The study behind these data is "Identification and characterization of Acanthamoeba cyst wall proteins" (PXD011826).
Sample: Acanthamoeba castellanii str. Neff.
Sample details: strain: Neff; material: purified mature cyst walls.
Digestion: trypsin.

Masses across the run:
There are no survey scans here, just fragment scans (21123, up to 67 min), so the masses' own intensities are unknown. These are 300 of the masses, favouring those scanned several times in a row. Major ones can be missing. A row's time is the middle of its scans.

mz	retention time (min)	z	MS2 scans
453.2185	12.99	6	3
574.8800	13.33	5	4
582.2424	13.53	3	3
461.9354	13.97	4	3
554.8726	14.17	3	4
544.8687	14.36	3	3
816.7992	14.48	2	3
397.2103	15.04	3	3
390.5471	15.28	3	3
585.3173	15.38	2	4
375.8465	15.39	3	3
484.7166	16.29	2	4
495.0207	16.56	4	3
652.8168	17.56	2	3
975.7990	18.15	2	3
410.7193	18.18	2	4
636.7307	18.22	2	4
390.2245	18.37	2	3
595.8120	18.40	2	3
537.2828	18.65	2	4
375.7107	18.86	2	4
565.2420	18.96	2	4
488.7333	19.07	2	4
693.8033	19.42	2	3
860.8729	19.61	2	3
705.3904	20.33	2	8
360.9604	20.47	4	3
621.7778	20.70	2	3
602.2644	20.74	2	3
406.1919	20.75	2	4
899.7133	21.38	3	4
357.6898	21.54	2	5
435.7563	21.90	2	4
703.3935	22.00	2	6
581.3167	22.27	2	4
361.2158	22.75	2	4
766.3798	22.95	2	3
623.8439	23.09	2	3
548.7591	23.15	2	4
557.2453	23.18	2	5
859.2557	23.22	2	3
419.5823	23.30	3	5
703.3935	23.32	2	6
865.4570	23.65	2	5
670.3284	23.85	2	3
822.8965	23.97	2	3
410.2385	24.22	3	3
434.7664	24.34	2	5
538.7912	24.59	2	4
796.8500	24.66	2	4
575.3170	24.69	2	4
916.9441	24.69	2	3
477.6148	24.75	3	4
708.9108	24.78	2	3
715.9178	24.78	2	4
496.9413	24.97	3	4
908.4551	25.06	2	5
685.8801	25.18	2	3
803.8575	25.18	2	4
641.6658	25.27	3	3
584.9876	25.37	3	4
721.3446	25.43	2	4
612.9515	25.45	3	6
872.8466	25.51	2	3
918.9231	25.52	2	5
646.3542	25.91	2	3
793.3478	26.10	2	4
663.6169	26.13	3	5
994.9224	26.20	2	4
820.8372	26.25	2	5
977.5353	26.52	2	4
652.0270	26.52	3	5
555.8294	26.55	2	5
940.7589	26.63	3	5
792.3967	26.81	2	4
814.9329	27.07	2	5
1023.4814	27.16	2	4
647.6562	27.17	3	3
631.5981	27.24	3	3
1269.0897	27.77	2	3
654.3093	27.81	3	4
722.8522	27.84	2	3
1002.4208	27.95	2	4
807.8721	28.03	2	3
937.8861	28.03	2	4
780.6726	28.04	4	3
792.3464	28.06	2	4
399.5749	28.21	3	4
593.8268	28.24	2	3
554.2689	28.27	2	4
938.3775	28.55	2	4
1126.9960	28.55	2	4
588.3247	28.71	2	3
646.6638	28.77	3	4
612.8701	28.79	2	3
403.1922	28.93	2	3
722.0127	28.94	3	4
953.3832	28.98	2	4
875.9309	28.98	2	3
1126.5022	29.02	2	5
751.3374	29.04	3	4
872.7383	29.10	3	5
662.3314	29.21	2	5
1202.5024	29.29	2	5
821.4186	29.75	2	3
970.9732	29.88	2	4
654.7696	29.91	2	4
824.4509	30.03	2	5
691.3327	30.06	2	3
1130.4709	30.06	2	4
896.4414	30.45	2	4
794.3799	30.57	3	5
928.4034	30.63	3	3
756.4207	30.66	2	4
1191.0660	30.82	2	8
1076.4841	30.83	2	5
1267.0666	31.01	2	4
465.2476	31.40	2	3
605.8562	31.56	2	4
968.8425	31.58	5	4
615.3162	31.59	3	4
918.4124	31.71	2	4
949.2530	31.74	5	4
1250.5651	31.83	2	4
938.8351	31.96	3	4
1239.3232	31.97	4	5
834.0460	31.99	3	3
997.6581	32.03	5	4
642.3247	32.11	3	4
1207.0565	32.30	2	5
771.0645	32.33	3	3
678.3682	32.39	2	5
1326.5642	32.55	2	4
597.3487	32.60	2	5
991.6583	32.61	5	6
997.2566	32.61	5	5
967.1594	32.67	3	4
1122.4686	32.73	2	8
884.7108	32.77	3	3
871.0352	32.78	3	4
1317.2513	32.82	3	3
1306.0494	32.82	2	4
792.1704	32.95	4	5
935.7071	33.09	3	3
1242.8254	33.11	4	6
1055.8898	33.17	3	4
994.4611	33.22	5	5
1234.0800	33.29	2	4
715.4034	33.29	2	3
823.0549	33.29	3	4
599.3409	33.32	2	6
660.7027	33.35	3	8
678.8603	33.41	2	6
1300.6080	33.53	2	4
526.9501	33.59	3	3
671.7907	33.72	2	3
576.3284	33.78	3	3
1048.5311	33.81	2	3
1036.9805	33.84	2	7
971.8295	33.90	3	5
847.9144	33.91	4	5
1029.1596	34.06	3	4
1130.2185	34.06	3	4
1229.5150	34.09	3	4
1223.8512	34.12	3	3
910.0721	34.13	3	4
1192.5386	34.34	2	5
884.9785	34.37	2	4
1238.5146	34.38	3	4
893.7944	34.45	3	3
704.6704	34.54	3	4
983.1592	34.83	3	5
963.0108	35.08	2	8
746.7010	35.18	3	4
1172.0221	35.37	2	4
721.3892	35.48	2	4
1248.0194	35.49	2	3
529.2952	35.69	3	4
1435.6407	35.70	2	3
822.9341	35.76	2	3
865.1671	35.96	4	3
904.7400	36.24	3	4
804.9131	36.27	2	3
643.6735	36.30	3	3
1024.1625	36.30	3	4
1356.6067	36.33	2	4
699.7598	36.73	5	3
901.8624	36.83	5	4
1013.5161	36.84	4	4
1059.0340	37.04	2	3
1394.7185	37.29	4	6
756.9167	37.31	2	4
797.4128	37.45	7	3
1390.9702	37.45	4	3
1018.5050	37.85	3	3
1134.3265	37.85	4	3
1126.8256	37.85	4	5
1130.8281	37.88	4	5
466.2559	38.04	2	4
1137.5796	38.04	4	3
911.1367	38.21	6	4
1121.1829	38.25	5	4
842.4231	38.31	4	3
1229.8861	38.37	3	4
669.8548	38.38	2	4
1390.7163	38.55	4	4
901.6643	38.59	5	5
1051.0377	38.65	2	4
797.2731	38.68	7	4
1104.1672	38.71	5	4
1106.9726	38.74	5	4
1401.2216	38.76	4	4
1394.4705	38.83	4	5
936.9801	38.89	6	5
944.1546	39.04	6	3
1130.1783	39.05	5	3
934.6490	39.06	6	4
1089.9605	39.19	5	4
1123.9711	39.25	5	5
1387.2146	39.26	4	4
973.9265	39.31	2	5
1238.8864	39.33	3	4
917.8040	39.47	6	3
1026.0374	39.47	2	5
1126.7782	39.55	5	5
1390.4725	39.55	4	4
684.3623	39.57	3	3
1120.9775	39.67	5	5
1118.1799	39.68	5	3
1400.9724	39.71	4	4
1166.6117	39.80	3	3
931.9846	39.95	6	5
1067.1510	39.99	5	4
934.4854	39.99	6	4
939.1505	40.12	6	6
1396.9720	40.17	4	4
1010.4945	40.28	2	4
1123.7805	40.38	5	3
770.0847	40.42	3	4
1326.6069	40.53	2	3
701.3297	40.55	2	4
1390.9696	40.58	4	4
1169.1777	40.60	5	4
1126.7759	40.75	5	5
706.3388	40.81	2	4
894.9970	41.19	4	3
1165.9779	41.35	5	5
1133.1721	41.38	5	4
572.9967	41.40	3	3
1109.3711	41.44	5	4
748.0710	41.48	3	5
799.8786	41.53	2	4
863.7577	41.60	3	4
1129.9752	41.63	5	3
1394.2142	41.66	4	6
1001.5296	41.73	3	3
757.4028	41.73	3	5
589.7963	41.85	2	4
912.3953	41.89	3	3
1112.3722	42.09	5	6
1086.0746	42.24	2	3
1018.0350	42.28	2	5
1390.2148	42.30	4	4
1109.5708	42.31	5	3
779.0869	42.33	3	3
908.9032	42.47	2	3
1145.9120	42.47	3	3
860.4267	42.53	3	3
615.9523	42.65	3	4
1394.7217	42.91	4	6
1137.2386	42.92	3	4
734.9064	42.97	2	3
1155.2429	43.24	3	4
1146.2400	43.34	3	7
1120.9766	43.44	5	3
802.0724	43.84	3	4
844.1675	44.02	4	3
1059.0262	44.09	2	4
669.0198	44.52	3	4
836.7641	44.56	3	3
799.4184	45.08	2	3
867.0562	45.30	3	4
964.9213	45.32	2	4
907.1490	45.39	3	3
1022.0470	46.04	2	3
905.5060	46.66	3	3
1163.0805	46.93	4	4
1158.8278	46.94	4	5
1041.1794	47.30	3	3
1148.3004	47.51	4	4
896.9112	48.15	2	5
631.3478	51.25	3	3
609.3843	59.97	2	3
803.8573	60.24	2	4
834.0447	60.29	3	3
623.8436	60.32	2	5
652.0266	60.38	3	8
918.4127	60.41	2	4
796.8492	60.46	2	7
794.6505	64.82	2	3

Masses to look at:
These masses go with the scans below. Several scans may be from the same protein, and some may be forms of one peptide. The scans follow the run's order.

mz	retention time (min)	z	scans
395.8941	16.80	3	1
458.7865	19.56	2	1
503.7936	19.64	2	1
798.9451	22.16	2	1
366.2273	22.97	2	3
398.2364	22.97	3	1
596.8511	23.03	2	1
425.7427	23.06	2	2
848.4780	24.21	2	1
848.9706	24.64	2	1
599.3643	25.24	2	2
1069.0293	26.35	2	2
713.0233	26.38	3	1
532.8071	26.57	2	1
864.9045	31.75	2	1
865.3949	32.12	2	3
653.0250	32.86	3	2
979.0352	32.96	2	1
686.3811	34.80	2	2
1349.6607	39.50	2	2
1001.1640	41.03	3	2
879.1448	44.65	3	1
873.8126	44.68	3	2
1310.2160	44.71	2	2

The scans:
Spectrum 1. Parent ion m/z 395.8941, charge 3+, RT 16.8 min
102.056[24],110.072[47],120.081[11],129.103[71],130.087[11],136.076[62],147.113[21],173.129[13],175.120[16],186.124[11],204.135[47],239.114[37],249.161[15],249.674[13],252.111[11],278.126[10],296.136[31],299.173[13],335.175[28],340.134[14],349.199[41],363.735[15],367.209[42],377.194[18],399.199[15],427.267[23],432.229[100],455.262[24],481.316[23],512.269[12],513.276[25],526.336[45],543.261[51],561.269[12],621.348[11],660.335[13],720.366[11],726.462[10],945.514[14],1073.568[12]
Ion assignments:
147.113  y(1) +K
204.135  y(2) +G
335.175  y(3) +M
432.229  y(4) +P
561.269  y(5) +E
660.335  y(6) +V
427.267  b(4)
526.336  b(5) +V
129.103  y(1)-18
130.087  y(1)-17
186.124  y(2)-18
543.261  y(5)-18
299.173  internal-AQV
102.056  imm E
Plausible peptides: {"VKAQVVEPMGK": "99%"}
Protein: 60S ribosomal protein L13 (ACA1_059460, L8GVI2)

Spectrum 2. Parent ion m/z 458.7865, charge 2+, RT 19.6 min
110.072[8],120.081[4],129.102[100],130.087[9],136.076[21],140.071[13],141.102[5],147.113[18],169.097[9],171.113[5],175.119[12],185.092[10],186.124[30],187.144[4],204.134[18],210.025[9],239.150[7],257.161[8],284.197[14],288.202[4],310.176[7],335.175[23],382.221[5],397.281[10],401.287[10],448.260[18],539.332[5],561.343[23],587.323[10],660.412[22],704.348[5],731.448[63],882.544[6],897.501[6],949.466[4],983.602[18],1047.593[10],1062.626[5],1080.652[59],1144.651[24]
Ion assignments:
147.113  y(1) +K
204.134  y(2) +G
335.175  y(3) +M
448.260  y(4) +L
561.343  y(5) +L
660.412  y(6) +V
731.448  y(7) +A
186.124  b(2) +GK
257.161  b(3) +A
129.102  y(1)-18
130.087  y(1)-17
169.097  b(2)-17
239.150  b(3)-18
284.197  internal-AVL
397.281  internal-AVLL
Plausible peptides: {"GKAVLLMGK": "99%"}
Protein: Ribosomal protein L10, putative (ACA1_271380, L8GPQ3)

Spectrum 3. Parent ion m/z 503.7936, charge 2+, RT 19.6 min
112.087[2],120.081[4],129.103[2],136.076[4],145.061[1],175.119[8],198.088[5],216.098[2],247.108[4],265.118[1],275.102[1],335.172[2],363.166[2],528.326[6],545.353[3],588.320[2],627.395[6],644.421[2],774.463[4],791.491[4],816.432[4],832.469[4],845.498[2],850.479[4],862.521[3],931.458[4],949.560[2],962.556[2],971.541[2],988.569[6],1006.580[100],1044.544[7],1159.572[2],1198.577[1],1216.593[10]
Ion assignments:
175.119  y(1) +R
545.353  y(4) +TLR
644.421  y(5) +V
791.491  y(6) +F
862.521  y(7) +A
949.560  y(8) +S
145.061  b(2) +GS
216.098  b(3) +A
363.166  b(4) +F
832.469  b(8)
528.326  y(4)-17
627.395  y(5)-17
774.463  y(6)-17
845.498  y(7)-17
198.088  b(3)-18
335.172  a(4)
1006.580  precursor
112.087  imm R-17
120.081  imm F
Plausible peptides: {"GSAFVTLRR": "99%"}
Protein: 60S ribosomal protein L13 (ACA1_059460, L8GVI2)

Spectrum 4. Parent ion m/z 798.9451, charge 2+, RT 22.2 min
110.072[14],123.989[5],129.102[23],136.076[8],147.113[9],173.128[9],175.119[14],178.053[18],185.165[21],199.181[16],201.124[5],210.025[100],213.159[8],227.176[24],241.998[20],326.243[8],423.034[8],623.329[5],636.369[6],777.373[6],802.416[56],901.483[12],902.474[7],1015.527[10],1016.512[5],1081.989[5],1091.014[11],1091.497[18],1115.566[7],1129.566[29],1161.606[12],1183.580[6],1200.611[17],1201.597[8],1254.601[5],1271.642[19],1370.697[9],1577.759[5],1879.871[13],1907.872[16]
Ion assignments:
175.119  y(1) +R
802.416  y(7)
901.483  y(8) +V
1015.527  y(9) +N
1129.566  y(10) +N
1200.611  y(11) +A
1271.642  y(12) +A
1370.697  y(13) +V
227.176  b(2) +LI
326.243  b(3) +V
1183.580  y(11)-17
199.181  a(2)
Plausible peptides: {"LIVAANNVGSNQLQR": "99%"}
Protein: Ribosomal protein L10, putative (ACA1_271380, L8GPQ3)

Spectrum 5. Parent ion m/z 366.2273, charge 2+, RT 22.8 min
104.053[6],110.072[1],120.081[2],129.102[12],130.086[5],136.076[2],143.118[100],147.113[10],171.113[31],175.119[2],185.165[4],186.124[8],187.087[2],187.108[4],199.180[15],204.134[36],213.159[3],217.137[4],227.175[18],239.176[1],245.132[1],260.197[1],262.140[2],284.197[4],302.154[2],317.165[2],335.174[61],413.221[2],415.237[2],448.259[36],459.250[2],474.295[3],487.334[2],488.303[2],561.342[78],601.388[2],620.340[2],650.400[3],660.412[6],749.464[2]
Relative to scan 2, the neutral mass is about 185.12 Da lighter. Shared peaks include scan 2's y(1), y(2), y(3), y(4), y(5) and y(6).
Ion assignments:
147.113  y(1) +K
204.134  y(2) +G
335.174  y(3) +M
448.259  y(4) +L
561.342  y(5) +L
660.412  y(6) +V
171.113  b(2) +AV
284.197  b(3) +L
129.102  y(1)-18
130.086  y(1)-17
186.124  y(2)-18
187.108  y(2)-17
317.165  y(3)-18
143.118  a(2)
185.165  internal-VL-28
199.180  internal-LL-28
213.159  internal-VL
217.137  internal-LM-28
227.175  internal-LL
245.132  internal-LM
302.154  internal-LMG
415.237  internal-LLMG
104.053  imm M
Plausible peptides: {"AVLLMGK": "99%"}
Protein: Ribosomal protein L10, putative (ACA1_271380, L8GPQ3)

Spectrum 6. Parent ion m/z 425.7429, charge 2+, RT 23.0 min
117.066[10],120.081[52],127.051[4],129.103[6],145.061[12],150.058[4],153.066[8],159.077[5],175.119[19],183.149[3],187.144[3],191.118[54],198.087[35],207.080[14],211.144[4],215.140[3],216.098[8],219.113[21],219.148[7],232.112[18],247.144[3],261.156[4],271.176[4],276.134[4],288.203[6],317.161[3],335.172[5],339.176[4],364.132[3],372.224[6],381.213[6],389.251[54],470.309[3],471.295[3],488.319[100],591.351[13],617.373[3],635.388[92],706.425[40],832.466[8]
Relative to scan 3, the neutral mass is about 156.10 Da lighter. The peaks in common include scan 3's b(2), b(3) and y(1). Moved by the same mass: that scan's y(4) to 389.251 (y(3) here), y(5) to 488.319 (y(4) here), y(6) to 635.388 (y(5) here), y(7) to 706.425 (y(6) here).
Ion assignments:
175.119  y(1) +R
288.203  y(2) +L
389.251  y(3) +T
488.319  y(4) +V
635.388  y(5) +F
706.425  y(6) +A
145.061  b(2) +GS
216.098  b(3) +A
271.176  y(2)-17
372.224  y(3)-17
470.309  y(4)-18
471.295  y(4)-17
617.373  y(5)-18
127.051  b(2)-18
198.087  b(3)-18
117.066  a(2)
159.077  internal-SA
187.144  internal-TL-28
191.118  internal-AF-28
215.140  internal-TL
219.113  internal-AF
219.148  internal-FV-28
247.144  internal-FV
120.081  imm F
Plausible peptides: {"GSAFVTLR": "99%"}
Protein: 60S ribosomal protein L13 (ACA1_059460, L8GVI2)

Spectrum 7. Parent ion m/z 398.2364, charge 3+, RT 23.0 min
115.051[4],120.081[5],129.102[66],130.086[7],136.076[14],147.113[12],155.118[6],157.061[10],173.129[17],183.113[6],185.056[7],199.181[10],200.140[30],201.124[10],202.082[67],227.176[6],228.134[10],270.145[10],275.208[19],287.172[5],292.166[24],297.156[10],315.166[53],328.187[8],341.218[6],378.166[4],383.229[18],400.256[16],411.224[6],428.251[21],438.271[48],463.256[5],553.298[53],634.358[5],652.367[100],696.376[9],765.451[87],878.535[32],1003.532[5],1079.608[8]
Ion assignments:
147.113  y(1) +K
275.208  y(2) +K
438.271  y(3) +Y
553.298  y(4) +D
652.367  y(5) +V
765.451  y(6) +L
383.229  y(6)^2+
878.535  y(7) +L
1079.608  y(9) +SN
201.124  b(2) +LS
315.166  b(3) +N
428.251  b(4) +L
129.102  y(1)-18
130.086  y(1)-17
634.358  y(5)-18
183.113  b(2)-18
297.156  b(3)-18
411.224  b(4)-17
173.129  a(2)
287.172  a(3)
400.256  a(4)
199.181  internal-LL-28
200.140  internal-NL-28
202.082  internal-SN
227.176  internal-LL
228.134  internal-NL
292.166  internal-YK
328.187  internal-LVD
341.218  internal-NLL
378.166  internal-VDY
136.076  imm Y
Plausible peptides: {"LSNLLVDYKK": "99%"}
Protein: Ribosomal protein L10, putative (ACA1_271380, L8GPQ3)

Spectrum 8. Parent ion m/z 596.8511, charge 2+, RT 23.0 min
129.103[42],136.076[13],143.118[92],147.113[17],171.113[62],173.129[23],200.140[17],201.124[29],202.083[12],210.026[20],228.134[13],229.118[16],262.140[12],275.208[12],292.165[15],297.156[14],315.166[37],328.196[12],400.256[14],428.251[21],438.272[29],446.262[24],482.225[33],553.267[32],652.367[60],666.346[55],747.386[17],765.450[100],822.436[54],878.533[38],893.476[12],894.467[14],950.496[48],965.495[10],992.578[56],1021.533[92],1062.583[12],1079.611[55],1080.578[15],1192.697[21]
Same neutral mass as scan 7, in a different charge state and at about the same time. Shared peaks include scan 7's b(4), y(1), y(2), y(3), y(5), y(6), y(7) and y(9).
Ion assignments:
147.113  y(1) +K
275.208  y(2) +K
438.272  y(3) +Y
652.367  y(5) +VD
765.450  y(6) +L
878.533  y(7) +L
992.578  y(8) +N
1079.611  y(9) +S
201.124  b(2) +LS
315.166  b(3) +N
428.251  b(4) +L
129.103  y(1)-18
1062.583  y(9)-17
297.156  b(3)-18
173.129  a(2)
400.256  a(4)
1192.697  precursor
200.140  internal-NL-28
202.083  internal-SN
228.134  internal-NL
292.165  internal-YK
136.076  imm Y
Plausible peptides: {"LSNLLVDYKK": "99%"}
Protein: Ribosomal protein L10, putative (ACA1_271380, L8GPQ3)

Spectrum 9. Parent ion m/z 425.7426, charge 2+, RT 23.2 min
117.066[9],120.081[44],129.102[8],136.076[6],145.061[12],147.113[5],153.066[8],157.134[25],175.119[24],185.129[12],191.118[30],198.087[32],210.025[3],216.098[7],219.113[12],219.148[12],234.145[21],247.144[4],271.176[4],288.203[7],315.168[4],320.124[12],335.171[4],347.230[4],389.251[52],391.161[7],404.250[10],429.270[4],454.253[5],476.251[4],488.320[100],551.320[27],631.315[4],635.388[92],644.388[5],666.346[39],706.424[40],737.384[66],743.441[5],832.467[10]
The same precursor as scan 6 and at about the same time. The peaks in common include scan 6's b(2), b(3), y(1), y(2), y(3), y(4), y(5) and y(6).
Ion assignments:
175.119  y(1) +R
288.203  y(2) +L
389.251  y(3) +T
488.320  y(4) +V
635.388  y(5) +F
706.424  y(6) +A
145.061  b(2) +GS
216.098  b(3) +A
271.176  y(2)-17
198.087  b(3)-18
117.066  a(2)
191.118  internal-AF-28
219.113  internal-AF
219.148  internal-FV-28
247.144  internal-FV
120.081  imm F
Plausible peptides: {"GSAFVTLR": "99%"}
Protein: 60S ribosomal protein L13 (ACA1_059460, L8GVI2)

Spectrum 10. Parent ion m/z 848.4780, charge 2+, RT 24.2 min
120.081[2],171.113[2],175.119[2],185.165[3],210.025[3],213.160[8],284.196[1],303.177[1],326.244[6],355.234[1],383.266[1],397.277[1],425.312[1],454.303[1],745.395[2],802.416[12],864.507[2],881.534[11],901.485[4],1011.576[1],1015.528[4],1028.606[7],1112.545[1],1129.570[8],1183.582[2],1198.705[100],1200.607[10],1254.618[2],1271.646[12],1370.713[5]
Compared with scan 4, the neutral mass is about 99.07 Da heavier. Recurring here: that scan's y(1), y(7), y(8), y(9), y(10), y(11), y(12) and y(13). Shifted by that mass: scan 4's b(2) to 326.244 (b(3) here), b(3) to 425.312 (b(4) here).
Ion assignments:
175.119  y(1) +R
303.177  y(2) +Q
745.395  y(6)
802.416  y(7) +G
901.485  y(8) +V
1015.528  y(9) +N
1129.570  y(10) +N
1200.607  y(11) +A
1271.646  y(12) +A
1370.713  y(13) +V
213.160  b(2) +VL
326.244  b(3) +I
425.312  b(4) +V
1112.545  y(10)-17
1183.582  y(11)-17
1254.618  y(12)-17
185.165  a(2)
284.196  internal-IVA
355.234  internal-IVAA
Plausible peptides: {"VLIVAANNVGSNQLQR": "99%"}
Protein: Ribosomal protein L10, putative (ACA1_271380, L8GPQ3)

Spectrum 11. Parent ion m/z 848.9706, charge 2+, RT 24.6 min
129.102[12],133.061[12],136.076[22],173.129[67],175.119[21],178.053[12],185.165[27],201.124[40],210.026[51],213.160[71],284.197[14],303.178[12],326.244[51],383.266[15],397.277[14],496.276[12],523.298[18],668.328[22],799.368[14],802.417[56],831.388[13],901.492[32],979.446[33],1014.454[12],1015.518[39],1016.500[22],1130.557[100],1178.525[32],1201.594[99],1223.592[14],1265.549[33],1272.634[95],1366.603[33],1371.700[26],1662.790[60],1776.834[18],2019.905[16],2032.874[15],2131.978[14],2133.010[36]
Relative to scan 10, the neutral mass is about 0.99 Da heavier. Shared peaks include scan 10's b(2), b(3), y(1), y(2), y(7) and y(8). Moved by the same mass: scan 10's y(10) to 1130.557, y(11) to 1201.594, y(12) to 1272.634, y(13) to 1371.700.
Ion assignments:
175.119  y(1) +R
303.178  y(2) +Q
802.417  y(7)
901.492  y(8) +V
1130.557  y(10) +N[Deamidated]N
1201.594  y(11) +A
1272.634  y(12) +A
1371.700  y(13) +V
213.160  b(2) +VL
326.244  b(3) +I
185.165  a(2)
284.197  internal-IVA
Plausible peptides: {"VLIVAAN[Deamidated]NVGSNQLQR": "75%", "VLIVAANN[Deamidated]VGSNQLQR": "25%"}
Same sequence; the site is what is uncertain.
Protein: Ribosomal protein L10, putative (ACA1_271380, L8GPQ3)

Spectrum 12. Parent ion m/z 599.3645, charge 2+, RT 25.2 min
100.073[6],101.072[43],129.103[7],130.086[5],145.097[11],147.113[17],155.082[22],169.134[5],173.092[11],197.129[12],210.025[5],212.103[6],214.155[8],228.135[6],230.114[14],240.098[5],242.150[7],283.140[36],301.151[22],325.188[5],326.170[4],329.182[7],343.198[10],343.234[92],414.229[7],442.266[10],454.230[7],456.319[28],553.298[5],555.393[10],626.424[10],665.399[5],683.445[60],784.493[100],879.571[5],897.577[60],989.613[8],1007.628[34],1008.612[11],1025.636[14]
Ion assignments:
147.113  y(1) +K
343.234  y(3) +PV
456.319  y(4) +L
626.424  y(6) +AV
683.445  y(7) +G
784.493  y(8) +T
897.577  y(9) +L
1025.636  y(10) +Q
173.092  b(2) +AT
301.151  b(3) +Q
129.103  y(1)-18
130.086  y(1)-17
879.571  y(9)-18
1007.628  y(10)-18
1008.612  y(10)-17
155.082  b(2)-18
283.140  b(3)-18
145.097  a(2)
169.134  internal-PV-28
197.129  internal-PV
212.103  internal-TQ-18
214.155  internal-QL-28
228.135  internal-GAV
230.114  internal-TQ
242.150  internal-QL
325.188  internal-TQL-18
329.182  internal-TGAV
343.198  internal-TQL
101.072  imm Q
Plausible peptides: {"ATQLTGAVLPVK": "99%"}
Protein: 60S ribosomal protein L13 (ACA1_059460, L8GVI2)

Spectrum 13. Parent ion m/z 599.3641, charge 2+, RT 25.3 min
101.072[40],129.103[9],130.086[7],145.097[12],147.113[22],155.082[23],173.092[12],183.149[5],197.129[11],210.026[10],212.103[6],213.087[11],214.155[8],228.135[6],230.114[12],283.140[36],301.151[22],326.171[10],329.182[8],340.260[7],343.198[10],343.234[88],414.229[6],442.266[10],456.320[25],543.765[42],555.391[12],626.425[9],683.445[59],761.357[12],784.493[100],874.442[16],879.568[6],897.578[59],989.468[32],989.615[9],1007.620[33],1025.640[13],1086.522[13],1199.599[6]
The same precursor as scan 12 and at about the same time. The peaks in common include that scan's y(1), y(3), y(4), y(6), y(7), y(8), y(9) and y(10).
Ion assignments:
147.113  y(1) +K
343.234  y(3) +PV
456.320  y(4) +L
555.391  y(5) +V
626.425  y(6) +A
683.445  y(7) +G
784.493  y(8) +T
897.578  y(9) +L
1025.640  y(10) +Q
173.092  b(2) +AT
301.151  b(3) +Q
129.103  y(1)-18
130.086  y(1)-17
879.568  y(9)-18
1007.620  y(10)-18
155.082  b(2)-18
283.140  b(3)-18
145.097  a(2)
197.129  internal-PV
212.103  internal-TQ-18
228.135  internal-GAV
230.114  internal-TQ
329.182  internal-TGAV
343.198  internal-TQL
101.072  imm Q
Plausible peptides: {"ATQLTGAVLPVK": "99%"}
Protein: 60S ribosomal protein L13 (ACA1_059460, L8GVI2)
Further peaks fit a co-eluting peptide: LPDLNEQGWK/2 at m/z 600.31, with b(3) 326.171, y(6) 761.357, y(7) 874.442, y(8) 989.468, y(9) 1086.522

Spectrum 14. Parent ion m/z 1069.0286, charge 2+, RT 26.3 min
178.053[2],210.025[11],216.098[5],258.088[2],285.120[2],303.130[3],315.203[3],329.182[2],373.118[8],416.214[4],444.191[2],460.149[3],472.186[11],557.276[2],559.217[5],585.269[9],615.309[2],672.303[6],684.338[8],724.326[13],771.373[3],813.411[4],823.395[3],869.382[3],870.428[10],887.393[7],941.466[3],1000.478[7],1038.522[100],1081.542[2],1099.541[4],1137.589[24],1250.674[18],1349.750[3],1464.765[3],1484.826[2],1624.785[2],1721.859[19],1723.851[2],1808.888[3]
Ion assignments:
315.203  y(3) +PAK
615.309  y(6) +GQD
813.411  y(8) +PT
870.428  y(9) +G
941.466  y(10) +A
1038.522  y(11) +P
1137.589  y(12) +V
1250.674  y(13) +I
1349.750  y(14) +V
1464.765  y(15) +D
1624.785  y(16) +C[Carbamidomethyl]
1721.859  y(17) +P
1808.888  y(18) +S
216.098  b(3) +SGA
329.182  b(4) +I
416.214  b(5) +S
887.393  b(9)
1000.478  b(10) +I
1099.541  b(11) +V
869.382  b(9)-18
1081.542  b(11)-18
258.088  internal-PC[Carbamidomethyl]
373.118  internal-PC[Carbamidomethyl]D
460.149  internal-SPC[Carbamidomethyl]D
472.186  internal-PC[Carbamidomethyl]DV
585.269  internal-PC[Carbamidomethyl]DVI
684.338  internal-PC[Carbamidomethyl]DVIV
Plausible peptides: {"SGAISPC[Carbamidomethyl]DVIVPAGPTGQDPAK": "99%"}
Protein: Ribosomal protein L10, putative (ACA1_271380, L8GPQ3)

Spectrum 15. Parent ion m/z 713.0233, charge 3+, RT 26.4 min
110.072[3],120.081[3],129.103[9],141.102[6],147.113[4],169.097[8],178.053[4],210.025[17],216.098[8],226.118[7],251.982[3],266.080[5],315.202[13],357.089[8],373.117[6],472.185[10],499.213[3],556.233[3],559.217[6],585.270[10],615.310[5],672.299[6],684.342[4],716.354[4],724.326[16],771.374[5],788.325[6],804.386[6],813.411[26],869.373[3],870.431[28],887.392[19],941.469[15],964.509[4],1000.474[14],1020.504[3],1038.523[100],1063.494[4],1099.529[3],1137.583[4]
The same neutral mass as scan 14, in a different charge state and at about the same time. Recurring here: that scan's b(10), y(3), y(6), y(8), y(9), y(10), y(11) and y(12).
Ion assignments:
147.113  y(1) +K
315.202  y(3) +PA
615.310  y(6) +GQD
716.354  y(7) +T
813.411  y(8) +P
870.431  y(9) +G
941.469  y(10) +A
1038.523  y(11) +P
1137.583  y(12) +V
216.098  b(3) +SGA
788.325  b(8)
887.392  b(9) +V
1000.474  b(10) +I
129.103  y(1)-18
1020.504  y(11)-18
804.386  y(16)-17^2+
141.102  internal-PA-28
169.097  internal-PA
226.118  internal-PAG
373.117  internal-PC[Carbamidomethyl]D
472.185  internal-PC[Carbamidomethyl]DV
499.213  internal-PTGQD
585.270  internal-PC[Carbamidomethyl]DVI
684.342  internal-PC[Carbamidomethyl]DVIV
Plausible peptides: {"SGAISPC[Carbamidomethyl]DVIVPAGPTGQDPAK": "99%"}
Protein: Ribosomal protein L10, putative (ACA1_271380, L8GPQ3)

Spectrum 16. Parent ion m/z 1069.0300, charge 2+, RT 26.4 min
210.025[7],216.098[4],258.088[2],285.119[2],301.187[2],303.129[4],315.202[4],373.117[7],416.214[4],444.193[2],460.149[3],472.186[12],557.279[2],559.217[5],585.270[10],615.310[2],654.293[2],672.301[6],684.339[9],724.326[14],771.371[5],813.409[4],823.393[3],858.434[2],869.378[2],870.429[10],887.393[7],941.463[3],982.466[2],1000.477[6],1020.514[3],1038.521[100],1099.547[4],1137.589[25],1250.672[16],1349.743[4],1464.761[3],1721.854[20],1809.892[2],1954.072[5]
The same neutral mass as scan 15, in a different charge state and at about the same time. Recurring here: scan 15's b(10), y(3), y(6), y(8), y(9), y(10), y(11) and y(12).
Ion assignments:
315.202  y(3) +PAK
615.310  y(6) +GQD
813.409  y(8) +PT
870.429  y(9) +G
941.463  y(10) +A
1038.521  y(11) +P
1137.589  y(12) +V
1250.672  y(13) +I
1349.743  y(14) +V
1464.761  y(15) +D
1721.854  y(17) +PC[Carbamidomethyl]
216.098  b(3) +SGA
416.214  b(5) +IS
887.393  b(9)
1000.477  b(10) +I
1099.547  b(11) +V
1020.514  y(11)-18
869.378  b(9)-18
982.466  b(10)-18
373.117  internal-PC[Carbamidomethyl]D
460.149  internal-SPC[Carbamidomethyl]D
472.186  internal-PC[Carbamidomethyl]DV
585.270  internal-PC[Carbamidomethyl]DVI
684.339  internal-PC[Carbamidomethyl]DVIV
Plausible peptides: {"SGAISPC[Carbamidomethyl]DVIVPAGPTGQDPAK": "90%", "SGASIPC[Carbamidomethyl]DVIVPAGPTGQDPAK": "5%"}
The peaks leave doubt about the order of one residue pair.
Protein: Ribosomal protein L10, putative (ACA1_271380, L8GPQ3)

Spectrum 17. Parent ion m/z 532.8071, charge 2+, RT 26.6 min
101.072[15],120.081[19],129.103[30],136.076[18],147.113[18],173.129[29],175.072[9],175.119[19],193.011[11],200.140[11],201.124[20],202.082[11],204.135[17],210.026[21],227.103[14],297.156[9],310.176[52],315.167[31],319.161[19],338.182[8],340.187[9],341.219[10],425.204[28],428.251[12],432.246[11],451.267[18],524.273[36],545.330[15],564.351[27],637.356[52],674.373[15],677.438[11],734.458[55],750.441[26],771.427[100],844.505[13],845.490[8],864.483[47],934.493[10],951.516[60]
Against scan 7, the neutral mass is about 128.09 Da lighter. The peaks in common include scan 7's b(2), b(3), b(4) and y(1). Shifted by that mass: scan 7's y(3) to 310.176 (y(2) here), y(4) to 425.204 (y(3) here), y(5) to 524.273 (y(4) here), y(6) to 637.356 (y(5) here), y(7) to 750.441 (y(6) here).
Ion assignments:
147.113  y(1) +K
310.176  y(2) +Y
425.204  y(3) +D
524.273  y(4) +V
637.356  y(5) +L
750.441  y(6) +L
864.483  y(7) +N
951.516  y(8) +S
201.124  b(2) +LS
315.167  b(3) +N
428.251  b(4) +L
129.103  y(1)-18
934.493  y(8)-17
297.156  b(3)-18
173.129  a(2)
202.082  internal-SN
341.219  internal-NLL
136.076  imm Y
Plausible peptides: {"LSNLLVDYK": "90%"}
Protein: Ribosomal protein L10, putative (ACA1_271380, L8GPQ3)
Further peaks fit a co-eluting peptide: DSQGLLLYR/2 at m/z 532.79, with y(1) 175.119, y(2) 338.182, y(3) 451.267, y(4) 564.351, y(5) 677.438, y(6) 734.458

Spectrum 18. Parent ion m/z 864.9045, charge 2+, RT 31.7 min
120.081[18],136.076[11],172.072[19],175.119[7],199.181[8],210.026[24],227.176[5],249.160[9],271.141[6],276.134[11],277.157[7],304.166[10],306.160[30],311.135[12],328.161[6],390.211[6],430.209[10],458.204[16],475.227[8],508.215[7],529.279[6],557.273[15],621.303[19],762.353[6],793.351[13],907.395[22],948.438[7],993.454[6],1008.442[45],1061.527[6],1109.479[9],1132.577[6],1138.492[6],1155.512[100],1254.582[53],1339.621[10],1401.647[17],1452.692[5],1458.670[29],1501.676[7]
Ion assignments:
175.119  y(1) +R
306.160  y(2) +M
508.215  y(4) +SD
621.303  y(5) +L
793.351  y(7) +GD
907.395  y(8) +N
1008.442  y(9) +T
1155.512  y(10) +F
1254.582  y(11) +V
1401.647  y(12) +F
1458.670  y(13) +G
172.072  b(2) +GN
271.141  b(3) +V
328.161  b(4) +G
475.227  b(5) +F
1138.492  y(10)-17
311.135  b(4)-17
458.204  b(5)-17
557.273  b(6)-17
304.166  internal-VGF
120.081  imm F
Plausible peptides: {"GNVGFVFTNGDLSDMR": "98%"}
Protein: Ribosomal protein L10, putative (ACA1_271380, L8GPQ3)

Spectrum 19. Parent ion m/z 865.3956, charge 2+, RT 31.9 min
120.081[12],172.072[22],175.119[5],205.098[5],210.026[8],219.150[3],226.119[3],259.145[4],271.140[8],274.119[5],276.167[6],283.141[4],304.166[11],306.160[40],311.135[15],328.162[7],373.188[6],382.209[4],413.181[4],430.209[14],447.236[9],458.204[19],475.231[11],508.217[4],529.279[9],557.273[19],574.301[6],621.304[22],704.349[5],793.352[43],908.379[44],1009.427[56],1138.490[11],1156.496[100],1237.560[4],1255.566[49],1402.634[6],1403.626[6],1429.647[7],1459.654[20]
Relative to scan 18, the neutral mass is about 0.98 Da heavier. Recurring here: that scan's b(3), b(4), b(5), y(1), y(2), y(4), y(5) and y(7). Shifted by that mass: that scan's y(8) to 908.379, y(9) to 1009.427, y(10) to 1156.496, y(11) to 1255.566, y(12) to 1402.634.
Ion assignments:
175.119  y(1) +R
306.160  y(2) +M
508.217  y(4) +SD
621.304  y(5) +L
793.352  y(7) +GD
908.379  y(8) +N[Deamidated]
1009.427  y(9) +T
1156.496  y(10) +F
1255.566  y(11) +V
1402.634  y(12) +F
1459.654  y(13) +G
172.072  b(2) +GN
271.140  b(3) +V
328.162  b(4) +G
475.231  b(5) +F
574.301  b(6) +V
1138.490  y(10)-18
1237.560  y(11)-18
311.135  b(4)-17
458.204  b(5)-17
557.273  b(6)-17
447.236  a(5)
205.098  internal-GF
304.166  internal-VGF
120.081  imm F
1403.626  y(12) iso1
Plausible peptides: {"GNVGFVFTN[Deamidated]GDLSDMR": "98%"}
Protein: Ribosomal protein L10, putative (ACA1_271380, L8GPQ3)

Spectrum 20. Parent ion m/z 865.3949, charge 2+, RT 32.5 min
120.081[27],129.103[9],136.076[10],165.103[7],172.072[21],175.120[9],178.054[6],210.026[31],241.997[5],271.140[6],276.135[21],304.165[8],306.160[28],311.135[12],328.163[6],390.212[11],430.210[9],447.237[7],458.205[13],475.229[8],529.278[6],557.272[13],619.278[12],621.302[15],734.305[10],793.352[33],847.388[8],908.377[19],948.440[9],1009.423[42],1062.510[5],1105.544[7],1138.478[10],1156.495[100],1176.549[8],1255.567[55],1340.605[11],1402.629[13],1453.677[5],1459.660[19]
Same precursor as scan 19. The peaks in common include that scan's y(5), y(7), y(8), y(9), y(10), y(11), y(12) and y(13).
Ion assignments:
175.120  y(1) +R
306.160  y(2) +M
621.302  y(5) +LSD
793.352  y(7) +GD
908.377  y(8) +N[Deamidated]
1009.423  y(9) +T
1156.495  y(10) +F
1255.567  y(11) +V
1402.629  y(12) +F
1459.660  y(13) +G
172.072  b(2) +GN
271.140  b(3) +V
328.163  b(4) +G
475.229  b(5) +F
1138.478  y(10)-18
619.278  y(11)-18^2+
311.135  b(4)-17
458.205  b(5)-17
557.272  b(6)-17
447.237  a(5)
304.165  internal-VGF
120.081  imm F
Plausible peptides: {"GNVGFVFTN[Deamidated]GDLSDMR": "98%"}
Protein: Ribosomal protein L10, putative (ACA1_271380, L8GPQ3)

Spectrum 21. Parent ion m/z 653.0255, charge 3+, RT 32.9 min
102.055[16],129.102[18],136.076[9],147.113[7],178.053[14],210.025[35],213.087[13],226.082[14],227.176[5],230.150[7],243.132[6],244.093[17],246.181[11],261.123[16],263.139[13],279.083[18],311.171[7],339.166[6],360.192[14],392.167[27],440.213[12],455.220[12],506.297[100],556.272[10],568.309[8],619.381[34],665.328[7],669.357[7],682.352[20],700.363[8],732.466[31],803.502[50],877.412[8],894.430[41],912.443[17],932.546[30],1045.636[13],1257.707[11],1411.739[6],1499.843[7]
Ion assignments:
147.113  y(1) +K
246.181  y(2) +V
506.297  y(4) +PY
619.381  y(5) +L
732.466  y(6) +L
803.502  y(7) +A
932.546  y(8) +E
1045.636  y(9) +L
1257.707  y(11) +PD
1499.843  y(13) +KN
244.093  b(2) +EN
700.363  b(6)
912.443  b(8) +PD
129.102  y(1)-18
226.082  b(2)-18
339.166  b(3)-18
440.213  b(4)-18
568.309  b(5)-18
682.352  b(6)-18
894.430  b(8)-18
102.055  a(1)
213.087  internal-PD
227.176  internal-LL
230.150  internal-TK
243.132  internal-LE
261.123  internal-PY
263.139  internal-YV
360.192  internal-PYV
136.076  imm Y
Plausible peptides: {"ENLTKNPDLEALLPYVK": "99%"}
Protein: Ribosomal protein L10, putative (ACA1_271380, L8GPQ3)

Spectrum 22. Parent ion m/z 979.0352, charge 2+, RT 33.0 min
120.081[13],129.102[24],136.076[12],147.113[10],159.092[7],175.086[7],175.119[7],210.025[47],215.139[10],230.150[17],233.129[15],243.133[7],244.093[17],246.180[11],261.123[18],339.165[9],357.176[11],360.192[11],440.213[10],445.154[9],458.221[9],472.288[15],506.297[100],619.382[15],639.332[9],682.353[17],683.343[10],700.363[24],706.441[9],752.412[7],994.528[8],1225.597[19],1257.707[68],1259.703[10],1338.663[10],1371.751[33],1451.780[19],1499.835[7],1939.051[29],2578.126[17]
The same neutral mass as scan 21, at another charge and at about the same time. Shared peaks include scan 21's b(2), b(6), y(1), y(2), y(4), y(5), y(11) and y(13).
Ion assignments:
147.113  y(1) +K
246.180  y(2) +V
506.297  y(4) +PY
619.382  y(5) +L
1257.707  y(11)
1371.751  y(12) +N
1499.835  y(13) +K
244.093  b(2) +EN
357.176  b(3) +L
458.221  b(4) +T
700.363  b(6) +KN
1225.597  b(11)
1451.780  b(13) +LL
129.102  y(1)-18
339.165  b(3)-18
440.213  b(4)-18
682.353  b(6)-18
215.139  internal-LT
230.150  internal-TK
233.129  internal-PY-28
243.133  internal-LE
261.123  internal-PY
360.192  internal-PYV
639.332  internal-PDLEAL
136.076  imm Y
Plausible peptides: {"ENLTKNPDLEALLPYVK": "99%"}
Protein: Ribosomal protein L10, putative (ACA1_271380, L8GPQ3)

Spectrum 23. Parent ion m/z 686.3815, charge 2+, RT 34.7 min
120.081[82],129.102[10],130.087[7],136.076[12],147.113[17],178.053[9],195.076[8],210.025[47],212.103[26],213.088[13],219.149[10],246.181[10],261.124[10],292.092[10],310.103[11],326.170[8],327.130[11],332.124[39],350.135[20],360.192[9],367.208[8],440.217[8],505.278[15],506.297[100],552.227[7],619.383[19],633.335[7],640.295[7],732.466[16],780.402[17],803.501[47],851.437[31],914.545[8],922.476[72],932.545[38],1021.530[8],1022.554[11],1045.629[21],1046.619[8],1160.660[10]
Against scan 21, the neutral mass is about 585.31 Da lighter. Shared peaks include that scan's y(1), y(2), y(4), y(5), y(6), y(7), y(8) and y(9). Shifted by that mass: scan 21's b(8) to 327.130 (b(3) here).
Ion assignments:
147.113  y(1) +K
246.181  y(2) +V
506.297  y(4) +PY
619.383  y(5) +L
732.466  y(6) +L
803.501  y(7) +A
932.545  y(8) +E
1045.629  y(9) +L
1160.660  y(10) +D
212.103  b(2) +NP
327.130  b(3) +D
440.217  b(4) +L
640.295  b(6) +EA
129.102  y(1)-18
130.087  y(1)-17
195.076  b(2)-17
310.103  b(3)-17
552.227  b(5)-17
213.088  internal-PD
261.124  internal-PY
326.170  internal-PDL
360.192  internal-PYV
136.076  imm Y
Plausible peptides: {"NPDLEALLPYVK": "99%"}
Protein: Ribosomal protein L10, putative (ACA1_271380, L8GPQ3)

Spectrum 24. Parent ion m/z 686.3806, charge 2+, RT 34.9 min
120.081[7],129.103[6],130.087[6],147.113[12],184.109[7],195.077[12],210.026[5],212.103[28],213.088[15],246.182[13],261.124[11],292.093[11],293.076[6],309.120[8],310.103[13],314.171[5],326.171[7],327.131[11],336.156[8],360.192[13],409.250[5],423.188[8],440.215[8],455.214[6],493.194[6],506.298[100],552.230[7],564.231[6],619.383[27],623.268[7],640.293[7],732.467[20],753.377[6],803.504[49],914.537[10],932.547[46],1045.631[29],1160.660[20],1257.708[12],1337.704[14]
The same precursor as scan 23 and at about the same time. The peaks in common include that scan's y(2), y(4), y(5), y(6), y(7), y(8), y(9) and y(10).
Ion assignments:
147.113  y(1) +K
246.182  y(2) +V
409.250  y(3) +Y
506.298  y(4) +P
619.383  y(5) +L
732.467  y(6) +L
803.504  y(7) +A
932.547  y(8) +E
1045.631  y(9) +L
1160.660  y(10) +D
1257.708  y(11) +P
212.103  b(2) +NP
327.131  b(3) +D
440.215  b(4) +L
640.293  b(6) +EA
753.377  b(7) +L
129.103  y(1)-18
130.087  y(1)-17
914.537  y(8)-18
195.077  b(2)-17
309.120  b(3)-18
310.103  b(3)-17
423.188  b(4)-17
552.230  b(5)-17
623.268  b(6)-17
184.109  a(2)
213.088  internal-PD
261.124  internal-PY
314.171  internal-LEA
326.171  internal-PDL
360.192  internal-PYV
455.214  internal-PDLE
Plausible peptides: {"NPDLEALLPYVK": "99%"}
Protein: Ribosomal protein L10, putative (ACA1_271380, L8GPQ3)

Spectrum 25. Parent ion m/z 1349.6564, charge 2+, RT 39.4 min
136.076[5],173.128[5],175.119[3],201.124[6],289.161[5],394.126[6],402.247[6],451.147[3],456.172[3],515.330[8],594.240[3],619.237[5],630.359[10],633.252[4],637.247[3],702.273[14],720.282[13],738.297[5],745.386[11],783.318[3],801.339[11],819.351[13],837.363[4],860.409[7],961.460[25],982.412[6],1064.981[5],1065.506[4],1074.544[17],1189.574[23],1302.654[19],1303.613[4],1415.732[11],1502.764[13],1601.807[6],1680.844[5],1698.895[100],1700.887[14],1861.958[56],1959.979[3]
Ion assignments:
175.119  y(1) +R
289.161  y(2) +N
402.247  y(3) +I
515.330  y(4) +I
630.359  y(5) +D
745.386  y(6) +D
860.409  y(7) +D
961.460  y(8) +T
1074.544  y(9) +I
1189.574  y(10) +D
1302.654  y(11) +L
1415.732  y(12) +L
1502.764  y(13) +S
1698.895  y(15) +PV
1861.958  y(16) +Y
201.124  b(2) +TV
594.240  b(5) +YDD
738.297  b(7) +GS
837.363  b(8) +V
633.252  b(6)-18
720.282  b(7)-18
819.351  b(8)-18
982.412  b(9)-18
173.128  a(2)
394.126  internal-YDD
451.147  internal-YDDG
136.076  imm Y
Plausible peptides: {"TVYDDGSVYPVSLLDITDDDIINR": "99%"}
Protein: Ribosomal protein L10, putative (ACA1_271380, L8GPQ3)

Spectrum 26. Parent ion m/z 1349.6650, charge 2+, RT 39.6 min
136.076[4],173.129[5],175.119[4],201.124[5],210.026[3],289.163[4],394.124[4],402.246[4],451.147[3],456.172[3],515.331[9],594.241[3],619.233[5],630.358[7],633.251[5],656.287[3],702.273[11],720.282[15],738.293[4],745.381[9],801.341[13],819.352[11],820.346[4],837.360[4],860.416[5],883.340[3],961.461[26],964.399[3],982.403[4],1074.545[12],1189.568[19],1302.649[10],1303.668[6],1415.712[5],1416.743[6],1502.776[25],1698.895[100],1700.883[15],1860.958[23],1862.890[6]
The same precursor as scan 25 and at about the same time. Recurring here: scan 25's y(6), y(7), y(8), y(9), y(10), y(11), y(13) and y(15).
Ion assignments:
175.119  y(1) +R
289.163  y(2) +N
402.246  y(3) +I
515.331  y(4) +I
630.358  y(5) +D
745.381  y(6) +D
860.416  y(7) +D
961.461  y(8) +T
1074.545  y(9) +I
1189.568  y(10) +D
1302.649  y(11) +L
1502.776  y(13) +SL
1698.895  y(15) +PV
201.124  b(2) +TV
594.241  b(5) +YDD
738.293  b(7) +GS
837.360  b(8) +V
633.251  b(6)-18
720.282  b(7)-18
819.352  b(8)-18
173.129  a(2)
394.124  internal-YDD
451.147  internal-YDDG
136.076  imm Y
Plausible peptides: {"TVYDDGSVYPVSLLDITDDDIINR": "99%"}
Protein: Ribosomal protein L10, putative (ACA1_271380, L8GPQ3)

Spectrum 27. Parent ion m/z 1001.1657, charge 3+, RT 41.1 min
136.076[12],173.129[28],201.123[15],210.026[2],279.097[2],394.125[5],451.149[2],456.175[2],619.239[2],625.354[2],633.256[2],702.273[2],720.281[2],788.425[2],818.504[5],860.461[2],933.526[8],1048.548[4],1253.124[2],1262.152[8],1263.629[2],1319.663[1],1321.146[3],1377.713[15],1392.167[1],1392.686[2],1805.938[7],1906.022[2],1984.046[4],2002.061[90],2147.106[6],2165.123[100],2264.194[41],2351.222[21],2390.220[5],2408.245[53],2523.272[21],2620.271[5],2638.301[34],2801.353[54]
Against scan 26, the neutral mass is about 303.16 Da heavier. Recurring here: scan 26's b(2). Shifted by that mass: scan 26's y(4) to 818.504 (y(6) here), y(5) to 933.526 (y(7) here), y(6) to 1048.548 (y(8) here), y(9) to 1377.713 (y(11) here), y(13) to 1805.938 (y(15) here).
Ion assignments:
818.504  y(6)
933.526  y(7) +D
1048.548  y(8) +D
1377.713  y(11) +ITD
1805.938  y(15)
2002.061  y(17) +PV
2165.123  y(18) +Y
2264.194  y(19) +V
2351.222  y(20) +S
2408.245  y(21) +G
2523.272  y(22) +D
2638.301  y(23) +D
1319.663  y(23)^2+
2801.353  y(24) +Y
201.123  b(2) +TV
1984.046  y(17)-18
2147.106  y(18)-18
2390.220  y(21)-18
1253.124  y(22)-18^2+
2620.271  y(23)-18
633.256  b(6)-18
720.281  b(7)-18
173.129  a(2)
279.097  internal-YD
394.125  internal-YDD
451.149  internal-YDDG
625.354  internal-PVSLLD
136.076  imm Y
Plausible peptides: {"TVYDDGSVYPVSLLDITDDDIINRFR": "99%"}
Protein: Ribosomal protein L10, putative (ACA1_271380, L8GPQ3)

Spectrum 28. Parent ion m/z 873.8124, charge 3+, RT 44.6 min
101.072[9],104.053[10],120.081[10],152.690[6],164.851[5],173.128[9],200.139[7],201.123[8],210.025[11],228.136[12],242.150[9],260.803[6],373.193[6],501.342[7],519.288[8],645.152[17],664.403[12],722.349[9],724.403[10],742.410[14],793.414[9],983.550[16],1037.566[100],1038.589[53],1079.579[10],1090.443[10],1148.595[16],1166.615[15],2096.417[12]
Ion assignments:
501.342  y(5)
664.403  y(6) +Y
1037.566  y(9) +PFE
519.288  y(9)^2+
201.123  b(2) +VT
742.410  b(8)
983.550  b(10) +LQ
1148.595  y(10)-17
724.403  b(8)-18
173.128  a(2)
200.139  internal-LN-28
228.136  internal-LN
242.150  internal-LQ
373.193  internal-LQM
101.072  imm Q
104.053  imm M
120.081  imm F
Plausible peptides: {"VTASQAALLQMLNIQPFEYALAVK": "90%"}
Protein: Ribosomal protein L10, putative (ACA1_271380, L8GPQ3)

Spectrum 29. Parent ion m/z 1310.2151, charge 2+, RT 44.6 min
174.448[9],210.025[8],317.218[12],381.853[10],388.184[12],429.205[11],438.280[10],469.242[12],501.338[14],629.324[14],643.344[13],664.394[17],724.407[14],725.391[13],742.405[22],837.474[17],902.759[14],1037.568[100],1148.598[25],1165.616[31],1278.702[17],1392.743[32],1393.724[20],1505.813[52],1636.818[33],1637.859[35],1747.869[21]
Same neutral mass as scan 28, in a different charge state and at about the same time. Shared peaks include that scan's b(8), y(5), y(6) and y(9).
Ion assignments:
317.218  y(3) +AVK
501.338  y(5) +AL
664.394  y(6) +Y
1037.568  y(9) +PFE
1165.616  y(10) +Q
1278.702  y(11) +I
1392.743  y(12) +N
1505.813  y(13) +L
629.324  b(7)
742.405  b(8) +L
1148.598  y(10)-17
1747.869  y(15)-17
469.242  b(5)-18
724.407  b(8)-18
725.391  b(8)-17
837.474  b(9)-18
Plausible peptides: {"VTASQAALLQMLNIQPFEYALAVK": "90%"}
Protein: Ribosomal protein L10, putative (ACA1_271380, L8GPQ3)

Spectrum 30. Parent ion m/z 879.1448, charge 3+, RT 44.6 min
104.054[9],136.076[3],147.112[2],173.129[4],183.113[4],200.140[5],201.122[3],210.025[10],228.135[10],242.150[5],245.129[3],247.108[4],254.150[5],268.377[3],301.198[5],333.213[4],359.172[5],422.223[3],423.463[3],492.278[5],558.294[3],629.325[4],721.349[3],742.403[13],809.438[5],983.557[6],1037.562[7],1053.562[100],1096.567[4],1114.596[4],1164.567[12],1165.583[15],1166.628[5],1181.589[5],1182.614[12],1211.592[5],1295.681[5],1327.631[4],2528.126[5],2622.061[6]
Compared with scan 29, this peptide measures about 16.00 Da heavier. Recurring here: scan 29's b(7), b(8) and y(9).
Ion assignments:
147.112  y(1) +K
1037.562  y(9)
1182.614  y(21)^2+
201.122  b(2) +VT
558.294  b(6)
629.325  b(7) +A
742.403  b(8) +L
983.557  b(10) +LQ
183.113  b(2)-18
254.150  b(3)-18
173.129  a(2)
721.349  internal-PFEYAL
104.054  imm M
136.076  imm Y
Plausible peptides: {"VTASQAALLQM[Oxidation]LNIQPFEYALAVK": "60%", "VTASQAALLQMLNIQP[Oxidation]FEYALAVK": "30%"}
Same sequence; the site is what is uncertain.
Protein: Ribosomal protein L10, putative (ACA1_271380, L8GPQ3)

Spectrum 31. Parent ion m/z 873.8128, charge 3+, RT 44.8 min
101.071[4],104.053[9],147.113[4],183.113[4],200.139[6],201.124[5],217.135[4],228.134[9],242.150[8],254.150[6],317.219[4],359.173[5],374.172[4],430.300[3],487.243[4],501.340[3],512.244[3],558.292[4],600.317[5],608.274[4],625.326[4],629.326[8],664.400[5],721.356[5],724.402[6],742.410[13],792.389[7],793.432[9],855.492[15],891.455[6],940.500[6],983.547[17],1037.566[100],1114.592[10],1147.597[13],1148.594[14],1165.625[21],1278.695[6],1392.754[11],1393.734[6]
The same neutral mass as scan 29, at another charge and at about the same time. The peaks in common include that scan's b(8), y(3), y(5), y(6), y(9), y(10), y(11) and y(12).
Ion assignments:
147.113  y(1) +K
317.219  y(3) +AV
430.300  y(4) +L
501.340  y(5) +A
664.400  y(6) +Y
1037.566  y(9) +PFE
1165.625  y(10) +Q
1278.695  y(11) +I
1392.754  y(12) +N
201.124  b(2) +VT
558.292  b(6)
629.326  b(7) +A
742.410  b(8) +L
855.492  b(9) +L
983.547  b(10) +Q
1114.592  b(11) +M
1148.594  y(10)-17
183.113  b(2)-18
254.150  b(3)-18
724.402  b(8)-18
200.139  internal-LN-28
228.134  internal-LN
242.150  internal-LQ
359.173  internal-MLN
374.172  internal-PFE
608.274  internal-PFEYA
721.356  internal-PFEYAL
101.071  imm Q
104.053  imm M
Plausible peptides: {"VTASQAALLQMLNIQPFEYALAVK": "99%"}
Protein: Ribosomal protein L10, putative (ACA1_271380, L8GPQ3)

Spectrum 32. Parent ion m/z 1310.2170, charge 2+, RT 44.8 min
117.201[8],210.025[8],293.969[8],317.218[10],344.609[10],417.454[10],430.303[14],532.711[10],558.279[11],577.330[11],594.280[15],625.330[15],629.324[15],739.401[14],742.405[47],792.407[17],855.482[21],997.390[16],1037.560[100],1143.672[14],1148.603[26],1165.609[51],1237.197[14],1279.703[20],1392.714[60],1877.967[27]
The same neutral mass as scan 31, in a different charge state and at about the same time. The peaks in common include scan 31's b(6), b(7), b(8), b(9), y(3), y(4), y(9) and y(10).
Ion assignments:
317.218  y(3) +AVK
430.303  y(4) +L
1037.560  y(9)
1165.609  y(10) +Q
558.279  b(6)
629.324  b(7) +A
742.405  b(8) +L
855.482  b(9) +L
1148.603  y(10)-17
Plausible peptides: {"VTASQAALLQMLNIQPFEYALAVK": "90%"}
Protein: Ribosomal protein L10, putative (ACA1_271380, L8GPQ3)

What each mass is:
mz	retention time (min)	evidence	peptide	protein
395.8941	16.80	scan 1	VKAQVVEPMGK	60S ribosomal protein L13 (L8GVI2)
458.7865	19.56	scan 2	GKAVLLMGK	Ribosomal protein L10, putative (L8GPQ3)
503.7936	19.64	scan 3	GSAFVTLRR	60S ribosomal protein L13 (L8GVI2)
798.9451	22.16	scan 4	LIVAANNVGSNQLQR	Ribosomal protein L10, putative (L8GPQ3)
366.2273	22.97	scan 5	AVLLMGK	Ribosomal protein L10, putative (L8GPQ3)
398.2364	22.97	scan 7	LSNLLVDYKK	Ribosomal protein L10, putative (L8GPQ3)
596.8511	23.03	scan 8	LSNLLVDYKK	Ribosomal protein L10, putative (L8GPQ3)
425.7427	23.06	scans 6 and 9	GSAFVTLR	60S ribosomal protein L13 (L8GVI2)
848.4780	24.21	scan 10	VLIVAANNVGSNQLQR	Ribosomal protein L10, putative (L8GPQ3)
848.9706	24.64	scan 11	VLIVAAN[Deamidated]NVGSNQLQR (site uncertain)	Ribosomal protein L10, putative (L8GPQ3)
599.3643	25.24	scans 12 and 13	ATQLTGAVLPVK	60S ribosomal protein L13 (L8GVI2)
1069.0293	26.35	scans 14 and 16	SGAISPC[Carbamidomethyl]DVIVPAGPTGQDPAK	Ribosomal protein L10, putative (L8GPQ3)
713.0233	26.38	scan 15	SGAISPC[Carbamidomethyl]DVIVPAGPTGQDPAK	Ribosomal protein L10, putative (L8GPQ3)
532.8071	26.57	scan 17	LSNLLVDYK	Ribosomal protein L10, putative (L8GPQ3)
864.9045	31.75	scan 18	GNVGFVFTNGDLSDMR	Ribosomal protein L10, putative (L8GPQ3)
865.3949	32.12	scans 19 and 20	GNVGFVFTN[Deamidated]GDLSDMR	Ribosomal protein L10, putative (L8GPQ3)
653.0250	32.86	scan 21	ENLTKNPDLEALLPYVK	Ribosomal protein L10, putative (L8GPQ3)
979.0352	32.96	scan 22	ENLTKNPDLEALLPYVK	Ribosomal protein L10, putative (L8GPQ3)
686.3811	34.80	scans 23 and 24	NPDLEALLPYVK	Ribosomal protein L10, putative (L8GPQ3)
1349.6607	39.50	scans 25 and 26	TVYDDGSVYPVSLLDITDDDIINR	Ribosomal protein L10, putative (L8GPQ3)
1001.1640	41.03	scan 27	TVYDDGSVYPVSLLDITDDDIINRFR	Ribosomal protein L10, putative (L8GPQ3)
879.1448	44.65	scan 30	VTASQAALLQM[Oxidation]LNIQPFEYALAVK (site uncertain)	Ribosomal protein L10, putative (L8GPQ3)
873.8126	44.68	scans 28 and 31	VTASQAALLQMLNIQPFEYALAVK	Ribosomal protein L10, putative (L8GPQ3)
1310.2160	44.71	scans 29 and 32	VTASQAALLQMLNIQPFEYALAVK	Ribosomal protein L10, putative (L8GPQ3)

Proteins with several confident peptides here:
- Scans 1, 3, 6, 9, 12 and 13: 4 peptides of 60S ribosomal protein L13 (ACA1_059460, L8GVI2). These scans cover residues 150-161 and 167-186 of its 214 residues.
- Scans 2, 4, 5, 7, 8, 10, 11, 14, 15, 16, 17, 18, 19, 20, 21, 22, 23, 24, 25, 26, 27, 28, 29, 30, 31 and 32: 13 peptides of Ribosomal protein L10, putative (ACA1_271380, L8GPQ3). These scans cover residues 18-43, 50-58, 68-100, 114-135 and 168-217 of its 329 residues.